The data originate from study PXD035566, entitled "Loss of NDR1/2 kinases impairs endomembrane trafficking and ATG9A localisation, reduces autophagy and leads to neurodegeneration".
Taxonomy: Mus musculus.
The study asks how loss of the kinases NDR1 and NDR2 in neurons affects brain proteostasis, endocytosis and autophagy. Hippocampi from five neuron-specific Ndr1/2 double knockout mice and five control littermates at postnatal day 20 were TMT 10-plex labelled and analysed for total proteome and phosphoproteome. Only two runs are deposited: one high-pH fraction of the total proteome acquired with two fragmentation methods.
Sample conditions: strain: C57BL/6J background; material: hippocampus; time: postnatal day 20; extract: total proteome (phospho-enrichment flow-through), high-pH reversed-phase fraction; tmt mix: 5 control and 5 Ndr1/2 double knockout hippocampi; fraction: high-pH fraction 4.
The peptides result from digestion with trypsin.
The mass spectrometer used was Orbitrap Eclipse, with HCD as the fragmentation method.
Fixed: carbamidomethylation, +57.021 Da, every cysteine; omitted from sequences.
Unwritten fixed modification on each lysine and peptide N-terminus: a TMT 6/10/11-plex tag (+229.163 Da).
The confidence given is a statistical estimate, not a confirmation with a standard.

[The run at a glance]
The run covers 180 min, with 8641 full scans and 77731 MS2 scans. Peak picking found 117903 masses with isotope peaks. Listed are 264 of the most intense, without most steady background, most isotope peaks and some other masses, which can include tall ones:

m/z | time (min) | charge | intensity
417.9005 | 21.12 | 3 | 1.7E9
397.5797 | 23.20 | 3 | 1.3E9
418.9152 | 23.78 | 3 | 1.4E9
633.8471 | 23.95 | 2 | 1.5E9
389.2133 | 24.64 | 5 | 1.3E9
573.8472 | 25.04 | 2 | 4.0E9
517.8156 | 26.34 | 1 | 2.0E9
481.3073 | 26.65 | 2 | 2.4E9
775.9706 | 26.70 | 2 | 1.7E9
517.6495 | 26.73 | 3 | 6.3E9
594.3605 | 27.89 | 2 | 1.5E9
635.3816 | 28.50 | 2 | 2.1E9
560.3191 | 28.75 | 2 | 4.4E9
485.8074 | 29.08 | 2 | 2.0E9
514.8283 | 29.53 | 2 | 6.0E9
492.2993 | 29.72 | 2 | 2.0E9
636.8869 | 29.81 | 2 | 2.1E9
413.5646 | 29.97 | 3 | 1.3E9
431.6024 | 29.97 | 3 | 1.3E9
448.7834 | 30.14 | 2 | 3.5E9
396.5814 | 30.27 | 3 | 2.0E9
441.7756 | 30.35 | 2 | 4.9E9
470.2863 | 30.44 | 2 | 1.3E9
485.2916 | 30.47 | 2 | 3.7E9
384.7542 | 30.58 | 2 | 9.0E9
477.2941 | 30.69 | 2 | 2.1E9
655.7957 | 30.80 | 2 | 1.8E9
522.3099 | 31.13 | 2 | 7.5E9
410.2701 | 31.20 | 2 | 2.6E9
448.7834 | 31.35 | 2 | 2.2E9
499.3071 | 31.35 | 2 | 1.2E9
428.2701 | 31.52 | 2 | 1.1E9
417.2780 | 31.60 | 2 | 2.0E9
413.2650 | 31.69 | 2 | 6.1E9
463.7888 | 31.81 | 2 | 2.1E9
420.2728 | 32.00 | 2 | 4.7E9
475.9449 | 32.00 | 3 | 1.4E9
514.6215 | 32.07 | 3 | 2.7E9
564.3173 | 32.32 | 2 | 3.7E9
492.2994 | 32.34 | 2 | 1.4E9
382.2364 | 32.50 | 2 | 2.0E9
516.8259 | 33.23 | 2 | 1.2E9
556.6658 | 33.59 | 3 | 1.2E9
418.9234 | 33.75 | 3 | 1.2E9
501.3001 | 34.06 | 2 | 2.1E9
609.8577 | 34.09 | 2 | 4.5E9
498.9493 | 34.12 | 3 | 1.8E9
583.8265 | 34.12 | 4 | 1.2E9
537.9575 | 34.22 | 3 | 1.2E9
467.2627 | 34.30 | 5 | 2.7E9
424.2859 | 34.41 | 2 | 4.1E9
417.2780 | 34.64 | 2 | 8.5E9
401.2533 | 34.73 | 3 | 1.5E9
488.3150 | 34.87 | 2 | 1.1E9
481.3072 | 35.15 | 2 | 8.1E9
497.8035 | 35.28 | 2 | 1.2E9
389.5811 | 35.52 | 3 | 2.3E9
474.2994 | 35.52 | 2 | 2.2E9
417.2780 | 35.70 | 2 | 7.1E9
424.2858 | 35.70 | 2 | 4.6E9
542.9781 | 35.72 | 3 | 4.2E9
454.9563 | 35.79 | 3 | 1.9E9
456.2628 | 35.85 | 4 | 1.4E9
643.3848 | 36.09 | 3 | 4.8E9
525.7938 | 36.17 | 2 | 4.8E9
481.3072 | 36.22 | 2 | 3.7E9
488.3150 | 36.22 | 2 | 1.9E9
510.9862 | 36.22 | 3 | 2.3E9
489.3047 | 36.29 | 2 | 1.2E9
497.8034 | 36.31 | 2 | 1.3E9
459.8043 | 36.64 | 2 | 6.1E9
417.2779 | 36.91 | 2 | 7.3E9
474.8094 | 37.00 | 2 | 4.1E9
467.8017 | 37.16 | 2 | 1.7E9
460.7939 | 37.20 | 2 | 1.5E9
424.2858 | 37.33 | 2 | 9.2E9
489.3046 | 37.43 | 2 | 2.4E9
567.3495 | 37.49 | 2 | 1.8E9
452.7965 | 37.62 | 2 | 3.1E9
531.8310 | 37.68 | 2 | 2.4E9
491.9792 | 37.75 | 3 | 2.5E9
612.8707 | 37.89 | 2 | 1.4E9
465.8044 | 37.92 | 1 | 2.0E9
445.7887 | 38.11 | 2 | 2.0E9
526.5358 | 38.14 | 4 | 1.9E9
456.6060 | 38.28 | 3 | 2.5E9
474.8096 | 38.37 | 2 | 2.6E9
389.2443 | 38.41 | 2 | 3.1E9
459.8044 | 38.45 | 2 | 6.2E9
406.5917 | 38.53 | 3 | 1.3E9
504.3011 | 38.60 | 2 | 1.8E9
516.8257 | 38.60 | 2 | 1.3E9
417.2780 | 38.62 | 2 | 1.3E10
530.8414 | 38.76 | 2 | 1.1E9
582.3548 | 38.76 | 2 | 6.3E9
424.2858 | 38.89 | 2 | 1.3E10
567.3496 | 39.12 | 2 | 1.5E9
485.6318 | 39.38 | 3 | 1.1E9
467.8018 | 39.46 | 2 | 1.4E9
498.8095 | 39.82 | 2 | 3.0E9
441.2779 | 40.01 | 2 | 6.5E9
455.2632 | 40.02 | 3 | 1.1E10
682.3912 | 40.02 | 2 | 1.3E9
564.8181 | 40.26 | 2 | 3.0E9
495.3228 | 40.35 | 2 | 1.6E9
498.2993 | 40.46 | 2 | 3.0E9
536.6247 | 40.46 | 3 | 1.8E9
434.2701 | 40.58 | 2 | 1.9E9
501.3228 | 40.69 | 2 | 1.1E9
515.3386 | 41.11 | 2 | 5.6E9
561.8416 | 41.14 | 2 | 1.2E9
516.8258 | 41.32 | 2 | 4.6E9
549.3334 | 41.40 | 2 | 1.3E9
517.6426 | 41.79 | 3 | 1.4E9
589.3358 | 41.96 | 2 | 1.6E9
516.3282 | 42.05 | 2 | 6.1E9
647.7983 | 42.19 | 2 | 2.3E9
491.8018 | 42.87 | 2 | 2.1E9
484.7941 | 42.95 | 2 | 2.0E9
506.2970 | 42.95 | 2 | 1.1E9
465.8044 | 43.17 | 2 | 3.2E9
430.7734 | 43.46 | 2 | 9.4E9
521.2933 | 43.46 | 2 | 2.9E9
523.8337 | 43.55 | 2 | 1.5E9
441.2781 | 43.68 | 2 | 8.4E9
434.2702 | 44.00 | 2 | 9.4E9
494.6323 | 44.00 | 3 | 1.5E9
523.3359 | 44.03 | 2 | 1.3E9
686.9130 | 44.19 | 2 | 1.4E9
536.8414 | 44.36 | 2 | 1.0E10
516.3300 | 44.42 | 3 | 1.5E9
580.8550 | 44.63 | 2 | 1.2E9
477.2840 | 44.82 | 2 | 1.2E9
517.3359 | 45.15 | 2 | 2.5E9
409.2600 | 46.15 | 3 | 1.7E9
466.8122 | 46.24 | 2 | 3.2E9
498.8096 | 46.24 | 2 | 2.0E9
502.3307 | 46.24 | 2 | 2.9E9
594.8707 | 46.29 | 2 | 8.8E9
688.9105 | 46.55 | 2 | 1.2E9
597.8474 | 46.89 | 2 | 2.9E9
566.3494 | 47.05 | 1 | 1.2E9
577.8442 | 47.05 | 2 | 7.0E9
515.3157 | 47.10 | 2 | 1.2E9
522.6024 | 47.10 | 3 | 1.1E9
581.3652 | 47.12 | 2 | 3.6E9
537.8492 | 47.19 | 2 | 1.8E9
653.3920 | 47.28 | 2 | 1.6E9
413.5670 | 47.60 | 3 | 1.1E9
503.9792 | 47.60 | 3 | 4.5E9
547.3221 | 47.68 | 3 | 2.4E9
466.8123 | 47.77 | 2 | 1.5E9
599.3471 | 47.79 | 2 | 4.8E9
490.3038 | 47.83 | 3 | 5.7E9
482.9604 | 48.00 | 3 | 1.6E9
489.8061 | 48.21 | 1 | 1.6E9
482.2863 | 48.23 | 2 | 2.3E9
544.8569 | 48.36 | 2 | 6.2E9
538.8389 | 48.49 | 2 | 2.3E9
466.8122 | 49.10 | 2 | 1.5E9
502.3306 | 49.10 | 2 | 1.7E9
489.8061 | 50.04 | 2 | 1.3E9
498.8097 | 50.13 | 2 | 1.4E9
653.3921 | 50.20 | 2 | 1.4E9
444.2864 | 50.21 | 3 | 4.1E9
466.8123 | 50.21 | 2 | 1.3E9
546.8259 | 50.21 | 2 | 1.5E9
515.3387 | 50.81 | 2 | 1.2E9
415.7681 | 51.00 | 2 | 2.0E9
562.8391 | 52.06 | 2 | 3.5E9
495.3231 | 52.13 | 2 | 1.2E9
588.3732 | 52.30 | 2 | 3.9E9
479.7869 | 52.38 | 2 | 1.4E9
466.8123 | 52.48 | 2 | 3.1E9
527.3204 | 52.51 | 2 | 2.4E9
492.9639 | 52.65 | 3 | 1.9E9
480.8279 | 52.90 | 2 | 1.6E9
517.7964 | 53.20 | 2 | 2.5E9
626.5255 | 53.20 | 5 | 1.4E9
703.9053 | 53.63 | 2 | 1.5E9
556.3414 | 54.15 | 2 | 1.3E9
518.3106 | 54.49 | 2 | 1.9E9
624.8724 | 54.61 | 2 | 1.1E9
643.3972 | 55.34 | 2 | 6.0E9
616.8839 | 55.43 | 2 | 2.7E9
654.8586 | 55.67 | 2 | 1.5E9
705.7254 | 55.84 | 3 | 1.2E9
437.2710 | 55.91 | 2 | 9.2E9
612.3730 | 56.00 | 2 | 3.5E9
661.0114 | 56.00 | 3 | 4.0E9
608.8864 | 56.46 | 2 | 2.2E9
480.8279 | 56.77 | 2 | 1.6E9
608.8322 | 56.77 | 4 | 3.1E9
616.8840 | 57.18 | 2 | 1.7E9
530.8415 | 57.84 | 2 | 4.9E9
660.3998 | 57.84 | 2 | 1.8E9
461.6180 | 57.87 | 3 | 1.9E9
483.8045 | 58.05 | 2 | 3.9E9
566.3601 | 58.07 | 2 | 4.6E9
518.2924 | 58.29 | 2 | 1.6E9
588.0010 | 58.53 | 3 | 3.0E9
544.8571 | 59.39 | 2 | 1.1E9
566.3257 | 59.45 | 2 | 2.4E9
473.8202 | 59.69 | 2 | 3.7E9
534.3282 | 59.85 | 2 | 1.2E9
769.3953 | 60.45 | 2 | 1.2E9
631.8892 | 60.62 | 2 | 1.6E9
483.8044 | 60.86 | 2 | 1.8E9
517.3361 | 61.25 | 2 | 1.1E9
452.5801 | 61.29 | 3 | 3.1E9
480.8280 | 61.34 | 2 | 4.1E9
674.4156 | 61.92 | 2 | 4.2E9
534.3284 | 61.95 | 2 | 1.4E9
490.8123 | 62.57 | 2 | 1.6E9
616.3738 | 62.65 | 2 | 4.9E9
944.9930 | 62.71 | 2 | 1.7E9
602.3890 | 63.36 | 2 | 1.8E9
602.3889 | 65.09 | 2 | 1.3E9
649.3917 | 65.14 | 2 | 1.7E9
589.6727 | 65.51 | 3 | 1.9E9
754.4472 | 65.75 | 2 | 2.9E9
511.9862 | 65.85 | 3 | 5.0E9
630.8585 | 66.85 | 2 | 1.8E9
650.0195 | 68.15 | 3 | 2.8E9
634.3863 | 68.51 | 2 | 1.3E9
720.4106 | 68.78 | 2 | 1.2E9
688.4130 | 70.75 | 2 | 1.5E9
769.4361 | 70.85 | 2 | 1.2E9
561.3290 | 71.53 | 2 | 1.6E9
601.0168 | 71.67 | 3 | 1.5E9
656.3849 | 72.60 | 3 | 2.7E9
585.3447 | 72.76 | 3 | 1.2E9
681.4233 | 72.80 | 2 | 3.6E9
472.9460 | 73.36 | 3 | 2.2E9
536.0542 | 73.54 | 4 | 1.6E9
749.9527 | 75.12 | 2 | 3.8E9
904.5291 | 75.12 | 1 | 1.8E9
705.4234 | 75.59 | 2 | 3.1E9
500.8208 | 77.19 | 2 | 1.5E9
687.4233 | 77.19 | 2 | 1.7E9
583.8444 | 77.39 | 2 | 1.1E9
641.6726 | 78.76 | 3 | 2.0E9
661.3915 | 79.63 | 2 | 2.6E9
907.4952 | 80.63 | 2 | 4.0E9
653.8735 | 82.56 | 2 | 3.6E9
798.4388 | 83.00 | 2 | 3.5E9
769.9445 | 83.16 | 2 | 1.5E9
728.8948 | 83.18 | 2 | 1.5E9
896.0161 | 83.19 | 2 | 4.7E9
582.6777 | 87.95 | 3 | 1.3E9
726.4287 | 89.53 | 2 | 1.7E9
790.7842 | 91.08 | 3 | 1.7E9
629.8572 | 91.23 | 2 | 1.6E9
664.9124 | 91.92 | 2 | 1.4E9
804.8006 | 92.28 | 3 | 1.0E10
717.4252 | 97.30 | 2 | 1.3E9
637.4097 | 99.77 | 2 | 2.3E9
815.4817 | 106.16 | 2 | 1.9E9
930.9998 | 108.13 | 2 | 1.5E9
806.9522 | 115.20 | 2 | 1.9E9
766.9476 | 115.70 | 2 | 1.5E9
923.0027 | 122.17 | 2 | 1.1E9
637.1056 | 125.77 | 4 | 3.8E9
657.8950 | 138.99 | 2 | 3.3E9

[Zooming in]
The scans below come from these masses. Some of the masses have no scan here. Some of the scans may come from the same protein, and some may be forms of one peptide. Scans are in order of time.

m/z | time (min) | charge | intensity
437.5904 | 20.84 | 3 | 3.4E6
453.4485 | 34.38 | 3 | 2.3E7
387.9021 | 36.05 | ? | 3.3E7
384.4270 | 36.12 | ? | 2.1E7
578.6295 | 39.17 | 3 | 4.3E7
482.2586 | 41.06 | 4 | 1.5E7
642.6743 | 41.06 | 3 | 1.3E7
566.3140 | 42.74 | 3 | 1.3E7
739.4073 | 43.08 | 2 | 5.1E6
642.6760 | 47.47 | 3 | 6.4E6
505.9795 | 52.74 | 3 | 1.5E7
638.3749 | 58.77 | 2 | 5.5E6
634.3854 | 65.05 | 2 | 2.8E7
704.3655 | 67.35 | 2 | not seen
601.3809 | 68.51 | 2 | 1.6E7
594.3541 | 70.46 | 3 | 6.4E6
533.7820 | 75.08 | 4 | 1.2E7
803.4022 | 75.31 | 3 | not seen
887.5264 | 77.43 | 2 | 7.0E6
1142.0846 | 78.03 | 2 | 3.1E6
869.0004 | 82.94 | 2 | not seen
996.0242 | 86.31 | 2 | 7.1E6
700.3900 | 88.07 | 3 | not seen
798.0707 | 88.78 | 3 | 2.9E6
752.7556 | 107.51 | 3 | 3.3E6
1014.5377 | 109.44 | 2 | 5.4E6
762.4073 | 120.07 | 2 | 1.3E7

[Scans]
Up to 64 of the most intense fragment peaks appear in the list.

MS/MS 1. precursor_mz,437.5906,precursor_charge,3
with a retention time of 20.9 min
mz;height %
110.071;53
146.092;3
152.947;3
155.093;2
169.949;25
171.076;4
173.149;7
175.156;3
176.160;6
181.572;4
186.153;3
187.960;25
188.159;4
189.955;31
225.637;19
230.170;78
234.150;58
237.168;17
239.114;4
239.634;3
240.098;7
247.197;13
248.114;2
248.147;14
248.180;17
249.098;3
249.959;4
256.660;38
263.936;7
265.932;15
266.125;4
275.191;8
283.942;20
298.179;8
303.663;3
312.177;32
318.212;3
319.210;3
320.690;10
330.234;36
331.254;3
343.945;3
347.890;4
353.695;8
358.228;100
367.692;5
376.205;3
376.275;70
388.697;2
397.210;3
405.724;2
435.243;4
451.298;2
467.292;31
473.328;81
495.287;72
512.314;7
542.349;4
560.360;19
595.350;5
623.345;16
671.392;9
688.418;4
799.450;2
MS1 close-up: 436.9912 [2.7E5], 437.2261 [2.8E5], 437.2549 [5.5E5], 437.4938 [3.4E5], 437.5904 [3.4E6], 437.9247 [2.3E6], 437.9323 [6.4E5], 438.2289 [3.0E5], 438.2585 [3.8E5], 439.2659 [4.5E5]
Leading candidate: QHQQSPK
How sure: high
Source protein: BRCA2-interacting transcriptional repressor EMSY (Emsy, Q8BMB0)
Interpreted peaks:
376.275 y1
473.328 y2
237.168 y2 2+
560.360 y3
688.418 y4
358.228 b1
495.287 b2
248.147 b2 2+
623.345 b3
312.177 b3 2+
376.205 b4 2+
542.349 y3-H2O
671.392 y4-NH3
799.450 y5-NH3
239.634 b2-NH3 2+
303.663 b3-NH3 2+
367.692 b4-NH3 2+
330.234 a1
467.292 a2
595.350 a3
266.125 internal HQ
110.071 immonium H
230.170 tag ion

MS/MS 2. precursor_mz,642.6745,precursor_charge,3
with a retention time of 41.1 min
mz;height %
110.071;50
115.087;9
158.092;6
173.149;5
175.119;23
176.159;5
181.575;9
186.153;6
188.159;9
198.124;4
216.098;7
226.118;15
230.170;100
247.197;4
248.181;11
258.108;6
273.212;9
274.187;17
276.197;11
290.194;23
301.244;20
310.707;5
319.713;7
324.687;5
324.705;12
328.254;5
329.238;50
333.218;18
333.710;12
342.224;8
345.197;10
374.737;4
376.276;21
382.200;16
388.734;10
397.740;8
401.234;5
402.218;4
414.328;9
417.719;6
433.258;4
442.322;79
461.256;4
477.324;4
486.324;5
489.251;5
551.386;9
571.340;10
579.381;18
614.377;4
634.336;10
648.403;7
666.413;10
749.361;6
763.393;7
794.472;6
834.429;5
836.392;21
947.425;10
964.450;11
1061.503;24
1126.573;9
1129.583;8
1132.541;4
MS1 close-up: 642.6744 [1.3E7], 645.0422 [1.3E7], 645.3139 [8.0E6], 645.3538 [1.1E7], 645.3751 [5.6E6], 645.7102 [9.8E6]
Leading candidate: VLHSQAPQSSMQEVR
How sure: high
Source protein: AarF domain-containing protein kinase 1 (Adck1, Q9D0L4)
Interpreted peaks:
175.119 y1
274.187 y2
749.361 y6
836.392 y7
964.450 y8
1061.503 y9
1132.541 y10
329.238 b1
442.322 b2
579.381 b3
290.194 b3 2+
666.413 b4
333.710 b4 2+
794.472 b5
397.740 b5 2+
433.258 b6 2+
158.092 y1-NH3
947.425 y8-NH3
648.403 b4-H2O
324.705 b4-H2O 2+
388.734 b5-H2O 2+
301.244 a1
414.328 a2
551.386 a3
198.124 internal PQ-CO
216.098 internal SQ
226.118 internal PQ
258.108 internal QE
110.071 immonium H
230.170 tag ion

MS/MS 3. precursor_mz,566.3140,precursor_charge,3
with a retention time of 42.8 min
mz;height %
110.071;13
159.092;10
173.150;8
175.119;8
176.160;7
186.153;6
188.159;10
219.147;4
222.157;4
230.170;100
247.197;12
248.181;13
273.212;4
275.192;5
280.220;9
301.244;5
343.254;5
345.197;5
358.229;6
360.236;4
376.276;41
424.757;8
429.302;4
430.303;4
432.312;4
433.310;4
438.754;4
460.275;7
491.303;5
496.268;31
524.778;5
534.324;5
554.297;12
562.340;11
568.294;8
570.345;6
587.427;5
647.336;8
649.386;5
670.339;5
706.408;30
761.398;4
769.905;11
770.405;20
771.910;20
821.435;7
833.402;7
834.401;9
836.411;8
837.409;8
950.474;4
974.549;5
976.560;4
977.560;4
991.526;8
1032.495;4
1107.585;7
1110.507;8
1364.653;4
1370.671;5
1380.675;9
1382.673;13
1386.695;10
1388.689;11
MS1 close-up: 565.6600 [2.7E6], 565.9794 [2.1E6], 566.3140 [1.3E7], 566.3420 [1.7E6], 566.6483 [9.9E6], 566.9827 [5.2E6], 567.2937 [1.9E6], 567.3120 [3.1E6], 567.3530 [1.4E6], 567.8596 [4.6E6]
Leading candidate: KCEDGSWK
How sure: high
Source protein: Acyl-coenzyme A thioesterase THEM4 (Them4, Q3UUI3)
Interpreted peaks:
376.276 y1
649.386 y3
706.408 y4
821.435 y5
950.474 y6
1110.507 y7
587.427 b1
438.754 b3 2+
991.526 b4
496.268 b4 2+
524.778 b5 2+
568.294 b6 2+
345.197 y4-NH3 2+
159.092 immonium W
230.170 tag ion

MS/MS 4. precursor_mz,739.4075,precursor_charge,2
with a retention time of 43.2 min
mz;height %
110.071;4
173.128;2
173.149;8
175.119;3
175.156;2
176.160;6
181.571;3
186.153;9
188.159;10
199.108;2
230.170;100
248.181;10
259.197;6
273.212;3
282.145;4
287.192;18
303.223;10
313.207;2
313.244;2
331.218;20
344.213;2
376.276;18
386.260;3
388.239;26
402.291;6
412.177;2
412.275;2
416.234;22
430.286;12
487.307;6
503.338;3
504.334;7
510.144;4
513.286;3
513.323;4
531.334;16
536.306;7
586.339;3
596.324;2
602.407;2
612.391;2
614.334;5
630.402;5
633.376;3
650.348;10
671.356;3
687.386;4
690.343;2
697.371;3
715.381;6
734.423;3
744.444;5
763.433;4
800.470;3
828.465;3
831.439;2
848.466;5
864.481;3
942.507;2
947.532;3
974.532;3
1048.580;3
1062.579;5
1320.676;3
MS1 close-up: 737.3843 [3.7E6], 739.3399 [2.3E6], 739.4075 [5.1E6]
Leading candidate: GEPTTLNCK
How sure: high
Source protein: Roundabout homolog 2 (Robo2, Q7TPD3)
Interpreted peaks:
376.276 y1
536.306 y2
650.348 y3
763.433 y4
864.481 y5
1062.579 y7
287.192 b1
416.234 b2
513.286 b3
614.334 b4
715.381 b5
828.465 b6
942.507 b7
697.371 b5-H2O
259.197 a1
388.239 a2
586.339 a4
687.386 a5
800.470 a6
230.170 tag ion

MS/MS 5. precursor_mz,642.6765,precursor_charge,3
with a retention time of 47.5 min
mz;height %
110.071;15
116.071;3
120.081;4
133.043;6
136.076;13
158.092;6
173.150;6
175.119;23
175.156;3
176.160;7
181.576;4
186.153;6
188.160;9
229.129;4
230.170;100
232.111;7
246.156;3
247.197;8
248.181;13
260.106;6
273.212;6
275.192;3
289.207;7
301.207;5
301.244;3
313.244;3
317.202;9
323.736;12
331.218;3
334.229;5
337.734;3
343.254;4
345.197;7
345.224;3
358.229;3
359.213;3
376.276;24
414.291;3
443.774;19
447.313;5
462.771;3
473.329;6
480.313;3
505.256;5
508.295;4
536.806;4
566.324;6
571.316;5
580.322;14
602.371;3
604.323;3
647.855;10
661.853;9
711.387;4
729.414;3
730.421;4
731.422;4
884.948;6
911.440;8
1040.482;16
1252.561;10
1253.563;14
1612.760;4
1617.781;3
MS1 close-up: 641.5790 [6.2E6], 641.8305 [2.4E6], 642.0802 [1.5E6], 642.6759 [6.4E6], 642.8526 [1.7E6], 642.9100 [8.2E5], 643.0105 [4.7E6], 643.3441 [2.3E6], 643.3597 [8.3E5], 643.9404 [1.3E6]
Leading candidate: SKPDEGSYVCVAR
How sure: high
Source protein: Roundabout homolog 2 (Robo2, Q7TPD3)
Interpreted peaks:
175.119 y1
246.156 y2
345.224 y3
505.256 y4
604.323 y5
911.440 y8
1040.482 y9
1252.561 y11
317.202 b1
337.734 b2 2+
443.774 b4 2+
508.295 b5 2+
536.806 b6 2+
580.322 b7 2+
661.853 b8 2+
711.387 b9 2+
158.092 y1-NH3
229.129 y2-NH3
571.316 b7-H2O 2+
289.207 a1
133.043 immonium C(cam)
136.076 immonium Y
230.170 tag ion
1253.563 y11 isotope

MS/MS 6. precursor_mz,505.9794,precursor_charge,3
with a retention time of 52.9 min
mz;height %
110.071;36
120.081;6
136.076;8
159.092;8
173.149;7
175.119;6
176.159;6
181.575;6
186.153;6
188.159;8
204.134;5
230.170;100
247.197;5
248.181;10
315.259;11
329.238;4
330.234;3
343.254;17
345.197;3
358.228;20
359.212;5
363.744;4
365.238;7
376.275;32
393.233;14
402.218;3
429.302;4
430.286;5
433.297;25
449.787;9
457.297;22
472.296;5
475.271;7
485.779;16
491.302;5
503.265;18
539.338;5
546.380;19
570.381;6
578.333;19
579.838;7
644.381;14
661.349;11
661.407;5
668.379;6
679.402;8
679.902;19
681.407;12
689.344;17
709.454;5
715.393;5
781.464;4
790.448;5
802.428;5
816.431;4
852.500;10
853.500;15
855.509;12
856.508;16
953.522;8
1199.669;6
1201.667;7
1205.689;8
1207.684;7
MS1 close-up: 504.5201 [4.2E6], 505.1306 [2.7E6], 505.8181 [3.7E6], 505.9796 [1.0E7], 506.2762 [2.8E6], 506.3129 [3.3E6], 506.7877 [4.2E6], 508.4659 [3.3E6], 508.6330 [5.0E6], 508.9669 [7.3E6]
Leading candidate: QVIREDLGK
How sure: high
Source protein: AarF domain-containing protein kinase 1 (Adck1, Q9D0L4)
Interpreted peaks:
376.275 y1
433.297 y2
546.380 y3
661.407 y4
790.448 y5
358.228 b1
457.297 b2
570.381 b3
363.744 b4 2+
485.779 b6 2+
644.381 y4-NH3
709.454 b4-NH3
953.522 b6-NH3
330.234 a1
429.302 a2
230.170 tag ion
Likely co-fragmented peptide: DGTWLHSDK (3+), giving b2 402.218, y2 491.302, b3 503.265, y3 578.333, b4 689.344, y4 715.393, b5 802.428

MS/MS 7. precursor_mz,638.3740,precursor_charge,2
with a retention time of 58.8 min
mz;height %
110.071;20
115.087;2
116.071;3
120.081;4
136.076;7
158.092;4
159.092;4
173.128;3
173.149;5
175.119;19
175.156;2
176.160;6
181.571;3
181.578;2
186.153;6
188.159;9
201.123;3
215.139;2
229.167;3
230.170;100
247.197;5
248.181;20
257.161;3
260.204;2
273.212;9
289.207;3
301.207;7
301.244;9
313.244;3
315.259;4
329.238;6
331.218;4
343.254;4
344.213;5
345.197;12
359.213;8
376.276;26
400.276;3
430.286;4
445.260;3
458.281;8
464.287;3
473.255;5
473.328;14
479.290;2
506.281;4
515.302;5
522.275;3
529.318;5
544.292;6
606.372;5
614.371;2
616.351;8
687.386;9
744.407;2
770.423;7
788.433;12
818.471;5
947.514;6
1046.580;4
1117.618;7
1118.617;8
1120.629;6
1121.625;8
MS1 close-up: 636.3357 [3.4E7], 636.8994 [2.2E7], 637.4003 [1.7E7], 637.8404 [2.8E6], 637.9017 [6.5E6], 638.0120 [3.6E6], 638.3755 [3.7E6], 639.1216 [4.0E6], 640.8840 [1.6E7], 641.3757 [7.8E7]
Leading candidate: VEASATLTVR
How sure: high
Source protein: Roundabout homolog 2 (Robo2, Q7TPD3)
Interpreted peaks:
175.119 y1
818.471 y8
947.514 y9
329.238 b1
458.281 b2
529.318 b3
616.351 b4
687.386 b5
788.433 b6
158.092 y1-NH3
257.161 y2-NH3
770.423 b6-H2O
301.244 a1
430.286 a2
230.170 tag ion

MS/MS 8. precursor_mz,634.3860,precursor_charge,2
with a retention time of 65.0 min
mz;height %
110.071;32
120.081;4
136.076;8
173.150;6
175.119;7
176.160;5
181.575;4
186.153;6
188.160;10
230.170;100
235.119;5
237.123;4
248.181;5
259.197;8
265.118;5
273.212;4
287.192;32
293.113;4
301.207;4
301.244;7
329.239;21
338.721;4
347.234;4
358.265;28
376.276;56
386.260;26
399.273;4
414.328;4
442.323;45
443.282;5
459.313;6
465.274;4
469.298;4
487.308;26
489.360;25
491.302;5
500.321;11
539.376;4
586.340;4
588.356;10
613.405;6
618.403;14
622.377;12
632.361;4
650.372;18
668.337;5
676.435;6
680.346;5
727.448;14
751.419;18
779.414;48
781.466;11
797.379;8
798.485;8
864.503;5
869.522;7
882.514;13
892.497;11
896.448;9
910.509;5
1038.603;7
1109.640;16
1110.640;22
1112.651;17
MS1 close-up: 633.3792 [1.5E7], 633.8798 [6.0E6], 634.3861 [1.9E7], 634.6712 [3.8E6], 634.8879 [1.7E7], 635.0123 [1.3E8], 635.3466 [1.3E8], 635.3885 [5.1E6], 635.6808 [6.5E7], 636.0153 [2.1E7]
Leading candidate: GVTYEIK
How sure: high
Source protein: Roundabout homolog 2 (Robo2, Q7TPD3)
Interpreted peaks:
376.276 y1
489.360 y2
618.403 y3
781.466 y4
882.514 y5
287.192 b1
386.260 b2
487.308 b3
650.372 b4
779.414 b5
892.497 b6
864.503 y5-H2O
469.298 b3-H2O
632.361 b4-H2O
259.197 a1
358.265 a2
459.313 a3
622.377 a4
751.419 a5
237.123 internal TY-CO
265.118 internal TY
293.113 internal YE
136.076 immonium Y
230.170 tag ion

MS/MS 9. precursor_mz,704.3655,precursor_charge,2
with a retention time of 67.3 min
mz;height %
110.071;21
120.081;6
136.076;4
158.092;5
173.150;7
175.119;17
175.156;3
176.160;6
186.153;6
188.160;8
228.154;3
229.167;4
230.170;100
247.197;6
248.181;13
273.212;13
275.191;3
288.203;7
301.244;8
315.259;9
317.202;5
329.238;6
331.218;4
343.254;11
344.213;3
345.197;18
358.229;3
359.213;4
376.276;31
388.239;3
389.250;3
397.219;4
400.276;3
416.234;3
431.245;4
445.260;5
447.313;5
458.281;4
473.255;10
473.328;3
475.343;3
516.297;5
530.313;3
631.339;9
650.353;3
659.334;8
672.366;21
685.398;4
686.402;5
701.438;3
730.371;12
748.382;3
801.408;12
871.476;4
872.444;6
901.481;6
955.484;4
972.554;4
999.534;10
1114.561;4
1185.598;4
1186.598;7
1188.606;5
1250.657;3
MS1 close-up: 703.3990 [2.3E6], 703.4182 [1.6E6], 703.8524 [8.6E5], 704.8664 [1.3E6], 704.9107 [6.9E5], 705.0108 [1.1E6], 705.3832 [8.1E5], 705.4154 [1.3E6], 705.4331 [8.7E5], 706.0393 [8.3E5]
Leading candidate: DQWAAAM(ox)TLR
How sure: high
Source protein: Ubiquitin-conjugating enzyme E2 K (Ube2k, P61087)
Interpreted peaks:
175.119 y1
288.203 y2
389.250 y3
345.197 b1
473.255 b2
659.334 b3
730.371 b4
801.408 b5
872.444 b6
158.092 y1-NH3
685.398 y7-CH4SO
871.476 y8-CH4SO
999.534 y9-CH4SO
955.484 b7-CH4SO
317.202 a1
445.260 a2
631.339 a3
672.366 p-CH4SO 2+
230.170 tag ion

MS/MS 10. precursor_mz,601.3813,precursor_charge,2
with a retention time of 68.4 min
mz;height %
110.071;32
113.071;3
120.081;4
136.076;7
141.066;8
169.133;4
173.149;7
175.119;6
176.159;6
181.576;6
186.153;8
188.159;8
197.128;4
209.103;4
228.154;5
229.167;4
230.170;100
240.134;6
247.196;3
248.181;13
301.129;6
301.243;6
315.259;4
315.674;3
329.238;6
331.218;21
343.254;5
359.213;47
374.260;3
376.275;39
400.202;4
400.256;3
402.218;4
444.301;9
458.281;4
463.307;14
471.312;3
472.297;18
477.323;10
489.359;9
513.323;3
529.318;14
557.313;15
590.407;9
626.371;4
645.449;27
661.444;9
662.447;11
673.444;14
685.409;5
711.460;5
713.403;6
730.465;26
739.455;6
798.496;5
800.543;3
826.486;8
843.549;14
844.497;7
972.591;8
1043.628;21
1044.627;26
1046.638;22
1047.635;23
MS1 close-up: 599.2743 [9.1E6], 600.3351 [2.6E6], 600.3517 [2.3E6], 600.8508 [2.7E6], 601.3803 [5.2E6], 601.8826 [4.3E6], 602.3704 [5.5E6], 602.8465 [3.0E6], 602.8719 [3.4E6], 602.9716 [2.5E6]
Leading candidate: EIGPLSK
How sure: high
Source protein: Ephrin type-A receptor 7 (Epha7, Q61772)
Interpreted peaks:
376.275 y1
463.307 y2
673.444 y4
730.465 y5
843.549 y6
359.213 b1
472.297 b2
529.318 b3
626.371 b4
739.455 b5
826.486 b6
331.218 a1
444.301 a2
711.460 a5
798.496 a6
230.170 tag ion

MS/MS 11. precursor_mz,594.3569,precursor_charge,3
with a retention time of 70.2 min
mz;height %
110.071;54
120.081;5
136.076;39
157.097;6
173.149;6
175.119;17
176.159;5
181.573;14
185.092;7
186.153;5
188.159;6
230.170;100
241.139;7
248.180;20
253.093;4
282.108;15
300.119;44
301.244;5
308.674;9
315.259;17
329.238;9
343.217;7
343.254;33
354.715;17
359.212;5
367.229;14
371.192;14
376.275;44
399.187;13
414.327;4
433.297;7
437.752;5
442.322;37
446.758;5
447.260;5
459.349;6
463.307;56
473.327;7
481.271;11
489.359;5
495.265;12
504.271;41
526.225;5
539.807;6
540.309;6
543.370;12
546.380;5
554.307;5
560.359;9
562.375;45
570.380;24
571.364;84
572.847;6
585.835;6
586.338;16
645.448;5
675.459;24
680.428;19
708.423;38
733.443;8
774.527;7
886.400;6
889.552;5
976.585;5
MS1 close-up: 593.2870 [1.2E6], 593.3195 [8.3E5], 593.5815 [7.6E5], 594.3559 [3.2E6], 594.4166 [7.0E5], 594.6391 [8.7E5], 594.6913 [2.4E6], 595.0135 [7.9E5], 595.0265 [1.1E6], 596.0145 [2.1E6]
Leading candidate: IVEHPSDVIVSK
How sure: high
Source protein: Roundabout homolog 2 (Robo2, Q7TPD3)
Interpreted peaks:
376.275 y1
463.307 y2
562.375 y3
675.459 y4
774.527 y5
889.552 y6
976.585 y7
343.254 b1
442.322 b2
571.364 b3
708.423 b4
354.715 b4 2+
446.758 b6 2+
504.271 b7 2+
437.752 b6-H2O 2+
495.265 b7-H2O 2+
315.259 a1
414.327 a2
543.370 a3
680.428 a4
157.097 internal PS-CO
185.092 internal PS
282.108 internal PSD-H2O
300.119 internal PSD
399.187 internal PSDV
110.071 immonium H
230.170 tag ion
447.260 b6 2+ isotope

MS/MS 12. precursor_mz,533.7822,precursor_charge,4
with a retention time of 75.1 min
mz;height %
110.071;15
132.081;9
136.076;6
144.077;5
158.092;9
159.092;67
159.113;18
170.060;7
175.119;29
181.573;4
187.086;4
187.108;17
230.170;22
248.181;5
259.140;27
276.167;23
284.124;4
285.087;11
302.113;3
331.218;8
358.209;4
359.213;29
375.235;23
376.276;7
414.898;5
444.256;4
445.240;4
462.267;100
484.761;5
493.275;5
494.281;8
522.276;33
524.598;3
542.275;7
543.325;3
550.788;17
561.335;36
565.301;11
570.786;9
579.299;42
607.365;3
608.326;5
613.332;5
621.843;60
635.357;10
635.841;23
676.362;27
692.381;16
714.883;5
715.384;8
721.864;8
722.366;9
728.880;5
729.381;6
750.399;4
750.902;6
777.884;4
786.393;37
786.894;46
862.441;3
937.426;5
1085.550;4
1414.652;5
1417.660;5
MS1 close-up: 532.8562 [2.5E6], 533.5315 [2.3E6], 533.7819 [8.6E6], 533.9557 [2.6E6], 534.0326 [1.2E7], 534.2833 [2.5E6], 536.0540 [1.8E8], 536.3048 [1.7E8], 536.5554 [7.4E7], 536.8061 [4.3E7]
Leading candidate: EYIGHRDGIWDVSVTR
How sure: high
Source protein: WD repeat-containing protein 37 (Wdr37, Q8CBE3)
Interpreted peaks:
175.119 y1
276.167 y2
375.235 y3
462.267 y4
561.335 y5
676.362 y6
862.441 y7
359.213 b1
522.276 b2
635.357 b3
692.381 b4
493.275 b6 2+
550.788 b7 2+
579.299 b8 2+
635.841 b9 2+
728.880 b10 2+
786.393 b11 2+
524.598 b11 3+
158.092 y1-NH3
259.140 y2-NH3
358.209 y3-NH3
444.256 y4-H2O
445.240 y4-NH3
543.325 y5-H2O
484.761 b6-NH3 2+
542.275 b7-NH3 2+
570.786 b8-NH3 2+
777.884 b11-NH3 2+
331.218 a1
494.281 a2
607.365 a3
159.113 internal VS-CO
187.108 internal VS
302.113 internal WD
110.071 immonium H
136.076 immonium Y
159.092 immonium W
230.170 tag ion
729.381 b10 2+ isotope
786.894 b11 2+ isotope

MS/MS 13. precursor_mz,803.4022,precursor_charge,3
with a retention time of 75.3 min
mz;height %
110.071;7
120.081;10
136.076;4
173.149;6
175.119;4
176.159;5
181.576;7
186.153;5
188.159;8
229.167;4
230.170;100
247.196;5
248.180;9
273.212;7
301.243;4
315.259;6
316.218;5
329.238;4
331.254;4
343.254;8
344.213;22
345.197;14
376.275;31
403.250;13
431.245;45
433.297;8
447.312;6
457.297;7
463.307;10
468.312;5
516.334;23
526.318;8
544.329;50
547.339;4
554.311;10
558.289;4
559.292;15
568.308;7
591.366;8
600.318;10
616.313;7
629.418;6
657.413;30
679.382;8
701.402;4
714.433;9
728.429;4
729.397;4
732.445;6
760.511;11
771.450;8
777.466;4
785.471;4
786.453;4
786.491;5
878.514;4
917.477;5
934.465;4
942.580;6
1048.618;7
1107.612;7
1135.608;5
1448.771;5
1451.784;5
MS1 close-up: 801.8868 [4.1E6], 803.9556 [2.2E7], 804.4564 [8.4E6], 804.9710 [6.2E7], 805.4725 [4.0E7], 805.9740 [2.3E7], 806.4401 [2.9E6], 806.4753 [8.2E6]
Leading candidate: VRPYFNEFQGM(ox)DSESK
How sure: fairly high
Source protein: Roundabout homolog 2 (Robo2, Q7TPD3)
Interpreted peaks:
376.275 y1
463.307 y2
679.382 y4
329.238 b1
1135.608 b7
568.308 b7 2+
934.465 y7-CH4SO
468.312 b2-NH3
728.429 b4-NH3
301.243 a1
1107.612 a7
120.081 immonium F
136.076 immonium Y
230.170 tag ion
Likely co-fragmented peptide: DVDGLTSVSAGK (2+), giving y2 433.297, b3 559.292, y4 591.366, b4 616.313, b5 729.397, y6 777.466, y7 878.514, b7 917.477, y9 1048.618

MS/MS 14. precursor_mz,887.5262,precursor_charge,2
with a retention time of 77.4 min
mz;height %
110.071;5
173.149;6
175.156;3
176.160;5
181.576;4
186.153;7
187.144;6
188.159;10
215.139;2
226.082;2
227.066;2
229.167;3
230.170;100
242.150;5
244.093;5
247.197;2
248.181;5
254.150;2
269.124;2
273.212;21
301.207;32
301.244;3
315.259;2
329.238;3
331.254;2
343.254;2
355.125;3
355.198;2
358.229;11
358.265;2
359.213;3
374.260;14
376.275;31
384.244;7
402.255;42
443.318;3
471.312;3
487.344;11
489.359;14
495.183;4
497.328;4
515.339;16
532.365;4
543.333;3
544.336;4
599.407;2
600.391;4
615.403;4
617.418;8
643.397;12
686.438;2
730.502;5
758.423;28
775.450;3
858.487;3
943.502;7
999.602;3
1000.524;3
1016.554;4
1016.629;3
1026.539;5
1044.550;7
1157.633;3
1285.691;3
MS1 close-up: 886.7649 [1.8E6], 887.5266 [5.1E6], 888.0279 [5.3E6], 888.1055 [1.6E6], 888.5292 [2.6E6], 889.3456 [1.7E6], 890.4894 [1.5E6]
Leading candidate: ATIQDQGTLQIK
How sure: high
Source protein: Roundabout homolog 2 (Robo2, Q7TPD3)
Interpreted peaks:
376.275 y1
489.359 y2
617.418 y3
730.502 y4
1016.629 y7
301.207 b1
402.255 b2
515.339 b3
643.397 b4
758.423 b5
943.502 b7
1044.550 b8
1157.633 b9
1285.691 b10
358.265 y1-H2O
599.407 y3-H2O
600.391 y3-NH3
999.602 y7-NH3
384.244 b2-H2O
497.328 b3-H2O
1026.539 b8-H2O
273.212 a1
374.260 a2
487.344 a3
615.403 a4
1016.554 a8
187.144 internal TI-CO
215.139 internal TI
242.150 internal IQ
244.093 internal QD
230.170 tag ion

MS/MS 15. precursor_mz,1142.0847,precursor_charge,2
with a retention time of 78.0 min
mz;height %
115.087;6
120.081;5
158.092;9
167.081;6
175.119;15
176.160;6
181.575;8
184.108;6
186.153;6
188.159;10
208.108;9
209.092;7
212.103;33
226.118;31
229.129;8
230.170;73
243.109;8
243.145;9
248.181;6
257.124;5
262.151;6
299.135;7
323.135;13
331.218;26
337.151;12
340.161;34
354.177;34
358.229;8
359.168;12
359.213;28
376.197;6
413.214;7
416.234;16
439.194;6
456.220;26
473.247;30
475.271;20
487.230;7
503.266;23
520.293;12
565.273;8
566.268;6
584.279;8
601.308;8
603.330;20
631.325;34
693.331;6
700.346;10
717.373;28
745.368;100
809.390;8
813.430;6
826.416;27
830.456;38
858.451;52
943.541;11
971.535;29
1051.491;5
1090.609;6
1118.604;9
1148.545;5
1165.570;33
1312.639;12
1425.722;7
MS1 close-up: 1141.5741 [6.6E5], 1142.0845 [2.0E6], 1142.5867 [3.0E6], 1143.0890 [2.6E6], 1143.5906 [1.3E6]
Leading candidate: EGSQNLLFPNQPQQPNSR
How sure: high
Source protein: Roundabout homolog 2 (Robo2, Q7TPD3)
Interpreted peaks:
175.119 y1
262.151 y2
376.197 y3
473.247 y4
601.308 y5
826.416 y7
1165.570 y10
1312.639 y11
1425.722 y12
359.213 b1
416.234 b2
503.266 b3
631.325 b4
745.368 b5
858.451 b6
971.535 b7
1118.604 b8
158.092 y1-NH3
359.168 y3-NH3
456.220 y4-NH3
584.279 y5-NH3
809.390 y7-NH3
1051.491 y9-NH3
1148.545 y10-NH3
331.218 a1
475.271 a3
603.330 a4
717.373 a5
830.456 a6
943.541 a7
1090.609 a8
184.108 internal PN-CO
212.103 internal PN
226.118 internal QP
229.129 internal QQ-CO
243.109 internal QN
257.124 internal QQ
299.135 internal PNS
340.161 internal PNQ
354.177 internal QPQ
487.230 internal FPNQ
565.273 internal PNQPQ
693.331 internal PNQPQQ
120.081 immonium F
230.170 tag ion

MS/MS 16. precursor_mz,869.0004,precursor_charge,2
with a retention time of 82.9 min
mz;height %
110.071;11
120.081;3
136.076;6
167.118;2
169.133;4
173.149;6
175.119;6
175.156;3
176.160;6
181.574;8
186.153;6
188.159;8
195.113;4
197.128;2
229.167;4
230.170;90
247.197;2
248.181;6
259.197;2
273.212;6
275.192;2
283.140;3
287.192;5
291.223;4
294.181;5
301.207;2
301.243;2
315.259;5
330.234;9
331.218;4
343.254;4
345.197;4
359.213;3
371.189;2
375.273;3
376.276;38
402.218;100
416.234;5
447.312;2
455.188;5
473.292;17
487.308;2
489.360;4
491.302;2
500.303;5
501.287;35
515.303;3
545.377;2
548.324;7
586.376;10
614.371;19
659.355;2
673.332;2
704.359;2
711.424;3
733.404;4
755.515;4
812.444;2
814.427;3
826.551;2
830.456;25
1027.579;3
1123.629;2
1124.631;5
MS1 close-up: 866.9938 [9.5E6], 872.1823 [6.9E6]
Leading candidate: GDVLPPVPGQGDK
How sure: high
Source protein: Roundabout homolog 2 (Robo2, Q7TPD3)
Interpreted peaks:
376.276 y1
491.302 y2
548.324 y3
733.404 y5
830.456 y6
1123.629 y9
287.192 b1
402.218 b2
501.287 b3
614.371 b4
711.424 b5
659.355 y4-NH3
812.444 y6-H2O
259.197 a1
473.292 a3
586.376 a4
167.118 internal PP-CO
169.133 internal PV-CO
195.113 internal PP
197.128 internal PV
283.140 internal PGQ
294.181 internal PPV
455.188 internal PGQGD
230.170 tag ion

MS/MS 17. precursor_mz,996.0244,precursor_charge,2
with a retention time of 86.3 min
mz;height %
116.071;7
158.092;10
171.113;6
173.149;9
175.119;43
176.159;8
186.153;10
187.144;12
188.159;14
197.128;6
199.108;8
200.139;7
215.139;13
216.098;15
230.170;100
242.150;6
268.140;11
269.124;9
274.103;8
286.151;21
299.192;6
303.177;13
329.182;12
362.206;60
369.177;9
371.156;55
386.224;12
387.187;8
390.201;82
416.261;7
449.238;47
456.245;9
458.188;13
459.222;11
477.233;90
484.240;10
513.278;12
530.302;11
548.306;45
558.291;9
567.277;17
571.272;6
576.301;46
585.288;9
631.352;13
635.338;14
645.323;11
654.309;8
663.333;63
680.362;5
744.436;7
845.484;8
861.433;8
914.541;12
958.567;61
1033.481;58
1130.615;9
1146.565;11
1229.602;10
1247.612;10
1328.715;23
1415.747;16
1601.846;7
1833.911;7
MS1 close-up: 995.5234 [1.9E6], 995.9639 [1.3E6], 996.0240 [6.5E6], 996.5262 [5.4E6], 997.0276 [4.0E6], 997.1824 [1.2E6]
Leading candidate: CSVSPTGDLTITNIQR
How sure: high
Source protein: Roundabout homolog 2 (Robo2, Q7TPD3)
Interpreted peaks:
175.119 y1
303.177 y2
416.261 y3
530.302 y4
631.352 y5
744.436 y6
845.484 y7
958.567 y8
1130.615 y10
1328.715 y12
1415.747 y13
1601.846 y15
390.201 b1
477.233 b2
576.301 b3
663.333 b4
861.433 b6
1033.481 b8
1146.565 b9
1247.612 b10
158.092 y1-NH3
286.151 y2-NH3
513.278 y4-NH3
459.222 b2-H2O
558.291 b3-H2O
645.323 b4-H2O
1229.602 b10-H2O
362.206 a1
449.238 a2
548.306 a3
635.338 a4
171.113 internal PT-CO
187.144 internal LT-CO
197.128 internal LT-H2O
199.108 internal PT
215.139 internal LT
216.098 internal TN
242.150 internal IQ
274.103 internal TGD
329.182 internal ITN
371.156 internal PTGD
387.187 internal TGDL
484.240 internal PTGDL
585.288 internal PTGDLT
230.170 tag ion

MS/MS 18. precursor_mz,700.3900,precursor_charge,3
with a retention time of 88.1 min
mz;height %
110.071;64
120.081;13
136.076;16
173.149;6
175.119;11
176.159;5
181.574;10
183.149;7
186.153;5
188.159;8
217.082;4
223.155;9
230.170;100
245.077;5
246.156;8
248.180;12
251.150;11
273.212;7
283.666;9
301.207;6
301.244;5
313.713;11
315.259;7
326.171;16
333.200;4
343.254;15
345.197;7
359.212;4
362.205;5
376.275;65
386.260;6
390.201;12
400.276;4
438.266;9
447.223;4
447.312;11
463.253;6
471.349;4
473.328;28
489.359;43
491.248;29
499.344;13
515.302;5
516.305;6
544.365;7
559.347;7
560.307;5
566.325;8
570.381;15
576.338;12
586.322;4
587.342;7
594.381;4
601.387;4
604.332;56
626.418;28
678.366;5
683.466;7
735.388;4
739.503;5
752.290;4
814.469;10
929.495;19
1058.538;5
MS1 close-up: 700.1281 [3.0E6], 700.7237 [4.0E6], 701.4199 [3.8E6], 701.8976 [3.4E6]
Leading candidate: CTLPIDESNTIHLK
How sure: high
Source protein: GATOR1 complex protein NPRL2 (Nprl2, Q9WUE4)
Interpreted peaks:
376.275 y1
489.359 y2
626.418 y3
313.713 y3 2+
739.503 y4
390.201 b1
491.248 b2
604.332 b3
814.469 b5
929.495 b6
1058.538 b7
471.349 y2-H2O
586.322 b3-H2O
362.205 a1
463.253 a2
576.338 a3
217.082 internal ES
223.155 internal IH-CO
245.077 internal DE
251.150 internal IH
326.171 internal PID
110.071 immonium H
230.170 tag ion

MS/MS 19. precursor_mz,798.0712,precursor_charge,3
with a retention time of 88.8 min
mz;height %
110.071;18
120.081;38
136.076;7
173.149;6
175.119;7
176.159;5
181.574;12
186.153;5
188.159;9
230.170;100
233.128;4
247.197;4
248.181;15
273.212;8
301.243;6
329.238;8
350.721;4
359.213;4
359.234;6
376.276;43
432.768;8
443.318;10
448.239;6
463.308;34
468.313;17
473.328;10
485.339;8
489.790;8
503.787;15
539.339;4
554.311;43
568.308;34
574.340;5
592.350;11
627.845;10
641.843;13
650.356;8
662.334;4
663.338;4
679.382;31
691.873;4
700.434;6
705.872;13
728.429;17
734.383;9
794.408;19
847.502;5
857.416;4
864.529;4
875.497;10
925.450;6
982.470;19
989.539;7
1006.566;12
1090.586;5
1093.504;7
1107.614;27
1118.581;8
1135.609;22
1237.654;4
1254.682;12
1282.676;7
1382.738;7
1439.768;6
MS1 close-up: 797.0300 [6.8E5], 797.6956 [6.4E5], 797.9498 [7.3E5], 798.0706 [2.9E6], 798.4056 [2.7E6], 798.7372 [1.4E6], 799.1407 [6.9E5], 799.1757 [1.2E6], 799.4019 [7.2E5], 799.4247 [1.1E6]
Compared with scan 13, the neutral mass is about 15.99 Da lighter. The peaks in common include that scan's b1, b7, b7 2+, y1, y2 and y4.
Leading candidate: VRPYFNEFQGMDSESK
How sure: high
Source protein: Roundabout homolog 2 (Robo2, Q7TPD3)
Interpreted peaks:
376.276 y1
463.308 y2
592.350 y3
679.382 y4
794.408 y5
925.450 y6
982.470 y7
329.238 b1
485.339 b2
1006.566 b6
503.787 b6 2+
1135.609 b7
568.308 b7 2+
1282.676 b8
641.843 b8 2+
705.872 b9 2+
734.383 b10 2+
857.416 b12 2+
574.340 y3-H2O
1093.504 y8-NH3
468.313 b2-NH3
728.429 b4-NH3
875.497 b5-NH3
989.539 b6-NH3
1118.581 b7-NH3
301.243 a1
1107.614 a7
1254.682 a8
120.081 immonium F
136.076 immonium Y
230.170 tag ion

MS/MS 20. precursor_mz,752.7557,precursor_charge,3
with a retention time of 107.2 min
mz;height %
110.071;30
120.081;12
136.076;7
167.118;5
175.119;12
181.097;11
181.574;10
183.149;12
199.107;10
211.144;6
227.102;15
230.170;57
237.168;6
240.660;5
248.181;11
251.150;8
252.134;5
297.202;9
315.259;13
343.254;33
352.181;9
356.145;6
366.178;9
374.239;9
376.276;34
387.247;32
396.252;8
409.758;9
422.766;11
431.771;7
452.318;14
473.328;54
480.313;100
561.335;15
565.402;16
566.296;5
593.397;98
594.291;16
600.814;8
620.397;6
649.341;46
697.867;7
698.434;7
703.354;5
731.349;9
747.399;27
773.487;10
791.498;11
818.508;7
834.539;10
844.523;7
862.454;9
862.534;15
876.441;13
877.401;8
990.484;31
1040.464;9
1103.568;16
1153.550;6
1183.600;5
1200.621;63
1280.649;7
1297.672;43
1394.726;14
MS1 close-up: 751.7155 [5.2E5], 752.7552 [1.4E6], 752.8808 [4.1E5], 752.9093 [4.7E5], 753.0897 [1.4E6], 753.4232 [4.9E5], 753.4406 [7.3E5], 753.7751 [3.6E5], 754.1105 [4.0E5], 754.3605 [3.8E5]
Leading candidate: LHLPTAPPPLNEGESLVSR
How sure: high
Source protein: Isoform 2 of Ankyrin-2 (Ank2, Q8C8R3-2)
Interpreted peaks:
175.119 y1
561.335 y5
747.399 y7
876.441 y8
990.484 y9
1103.568 y10
1200.621 y11
600.814 y11 2+
1297.672 y12
649.341 y12 2+
1394.726 y13
697.867 y13 2+
343.254 b1
480.313 b2
240.660 b2 2+
593.397 b3
297.202 b3 2+
791.498 b5
396.252 b5 2+
862.534 b6
431.771 b6 2+
1183.600 y11-NH3
1280.649 y12-NH3
773.487 b5-H2O
387.247 b5-H2O 2+
844.523 b6-H2O
422.766 b6-H2O 2+
315.259 a1
452.318 a2
565.402 a3
834.539 a6
181.097 internal PT-H2O
183.149 internal LP-CO
199.107 internal PT
211.144 internal LP
251.150 internal HL
110.071 immonium H
230.170 tag ion

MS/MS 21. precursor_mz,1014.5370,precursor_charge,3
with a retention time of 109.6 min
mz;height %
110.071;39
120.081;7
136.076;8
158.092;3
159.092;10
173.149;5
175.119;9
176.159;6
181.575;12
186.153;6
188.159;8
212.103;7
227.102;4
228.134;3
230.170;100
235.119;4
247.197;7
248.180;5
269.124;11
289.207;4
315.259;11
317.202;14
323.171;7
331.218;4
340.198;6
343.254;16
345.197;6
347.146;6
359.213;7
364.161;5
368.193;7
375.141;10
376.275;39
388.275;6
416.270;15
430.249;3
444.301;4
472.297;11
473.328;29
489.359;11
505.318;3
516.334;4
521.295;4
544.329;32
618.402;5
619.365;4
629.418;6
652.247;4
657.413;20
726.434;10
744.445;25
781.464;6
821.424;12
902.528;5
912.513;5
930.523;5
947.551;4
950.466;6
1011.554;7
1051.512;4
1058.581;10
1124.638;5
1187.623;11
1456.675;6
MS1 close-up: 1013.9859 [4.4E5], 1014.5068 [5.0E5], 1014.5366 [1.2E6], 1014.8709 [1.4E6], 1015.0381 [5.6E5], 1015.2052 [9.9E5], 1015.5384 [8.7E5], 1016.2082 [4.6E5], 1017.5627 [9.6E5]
Leading candidate: SVQLSWQEPEHPNGVITEYEIK
How sure: high
Source protein: Ephrin type-A receptor 7 (Epha7, Q61772)
Interpreted peaks:
376.275 y1
489.359 y2
618.402 y3
781.464 y4
1011.554 y6
1124.638 y7
317.202 b1
416.270 b2
544.329 b3
657.413 b4
744.445 b5
930.523 b6
1058.581 b7
1187.623 b8
726.434 b5-H2O
912.513 b6-H2O
289.207 a1
388.275 a2
516.334 a3
629.418 a4
902.528 a6
212.103 internal PN
227.102 internal EP
228.134 internal VQ
235.119 internal HP
269.124 internal PNG
364.161 internal PEH
368.193 internal PNGV
110.071 immonium H
136.076 immonium Y
159.092 immonium W
230.170 tag ion
Likely co-fragmented peptide: LEFSDETFGSNVPK (2+), giving b2 472.297, y2 473.328, b3 619.365, b5 821.424, b6 950.466, b7 1051.512, b11 1456.675

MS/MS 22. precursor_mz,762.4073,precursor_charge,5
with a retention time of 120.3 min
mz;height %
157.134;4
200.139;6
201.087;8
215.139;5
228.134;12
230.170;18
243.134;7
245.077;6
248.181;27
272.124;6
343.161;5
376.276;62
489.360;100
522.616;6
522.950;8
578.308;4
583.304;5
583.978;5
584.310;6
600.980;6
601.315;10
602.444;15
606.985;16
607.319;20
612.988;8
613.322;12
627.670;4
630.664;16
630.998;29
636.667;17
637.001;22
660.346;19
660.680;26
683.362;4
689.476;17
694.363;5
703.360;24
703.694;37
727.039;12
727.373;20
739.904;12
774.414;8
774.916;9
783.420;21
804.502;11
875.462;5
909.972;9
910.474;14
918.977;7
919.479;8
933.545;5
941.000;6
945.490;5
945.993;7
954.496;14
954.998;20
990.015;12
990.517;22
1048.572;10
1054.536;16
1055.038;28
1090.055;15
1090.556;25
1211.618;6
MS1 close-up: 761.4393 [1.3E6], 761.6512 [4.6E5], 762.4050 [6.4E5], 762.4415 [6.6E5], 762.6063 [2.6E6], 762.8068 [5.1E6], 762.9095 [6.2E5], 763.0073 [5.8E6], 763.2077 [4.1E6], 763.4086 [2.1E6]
Leading candidate: none found

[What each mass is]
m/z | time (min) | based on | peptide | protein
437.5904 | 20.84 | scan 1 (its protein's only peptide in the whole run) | QHQQSPK | Emsy (rests on one peptide)
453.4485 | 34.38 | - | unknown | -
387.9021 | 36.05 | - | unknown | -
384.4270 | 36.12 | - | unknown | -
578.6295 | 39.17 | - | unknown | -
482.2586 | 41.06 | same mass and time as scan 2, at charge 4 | VLHSQAPQSSMQEVR | Adck1
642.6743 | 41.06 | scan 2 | VLHSQAPQSSMQEVR | Adck1
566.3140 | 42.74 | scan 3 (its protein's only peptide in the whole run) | KCEDGSWK | Them4 (rests on one peptide)
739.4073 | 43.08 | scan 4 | GEPTTLNCK | Robo2
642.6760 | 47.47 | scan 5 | SKPDEGSYVCVAR | Robo2
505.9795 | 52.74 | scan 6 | QVIREDLGK | Adck1
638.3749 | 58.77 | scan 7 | VEASATLTVR | Robo2
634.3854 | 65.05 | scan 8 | GVTYEIK | Robo2
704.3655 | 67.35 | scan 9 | DQWAAAM(ox)TLR | Ube2k
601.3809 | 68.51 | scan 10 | EIGPLSK | Epha7
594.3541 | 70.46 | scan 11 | IVEHPSDVIVSK | Robo2
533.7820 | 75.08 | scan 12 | EYIGHRDGIWDVSVTR | Wdr37
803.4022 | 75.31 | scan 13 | VRPYFNEFQGM(ox)DSESK | Robo2
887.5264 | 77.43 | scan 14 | ATIQDQGTLQIK | Robo2
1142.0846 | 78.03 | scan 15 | EGSQNLLFPNQPQQPNSR | Robo2
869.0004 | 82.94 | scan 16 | GDVLPPVPGQGDK | Robo2
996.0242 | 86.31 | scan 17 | CSVSPTGDLTITNIQR | Robo2
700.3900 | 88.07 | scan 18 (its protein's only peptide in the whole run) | CTLPIDESNTIHLK | Nprl2 (rests on one peptide)
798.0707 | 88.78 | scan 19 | VRPYFNEFQGMDSESK | Robo2
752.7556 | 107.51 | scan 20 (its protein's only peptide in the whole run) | LHLPTAPPPLNEGESLVSR | Ank2 (rests on one peptide)
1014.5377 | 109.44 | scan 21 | SVQLSWQEPEHPNGVITEYEIK | Epha7
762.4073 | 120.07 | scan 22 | unknown | -

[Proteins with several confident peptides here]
- Scans 2 and 6: 2 peptides of AarF domain-containing protein kinase 1 (Adck1, Q9D0L4). These scans cover residues 117-140 of its 525 residues.
- Scans 4, 5, 7, 8, 11, 13, 14, 15, 16, 17 and 19: 10 peptides of Roundabout homolog 2 (Robo2, Q7TPD3). These scans cover residues 33-53, 101-113, 302-311, 354-387, 469-480, 709-731 and 955-967 of its 1470 residues.
- Scans 10 and 21: 2 peptides of Ephrin type-A receptor 7 (Epha7, Q61772). These scans cover residues 173-179 and 458-479 of its 998 residues.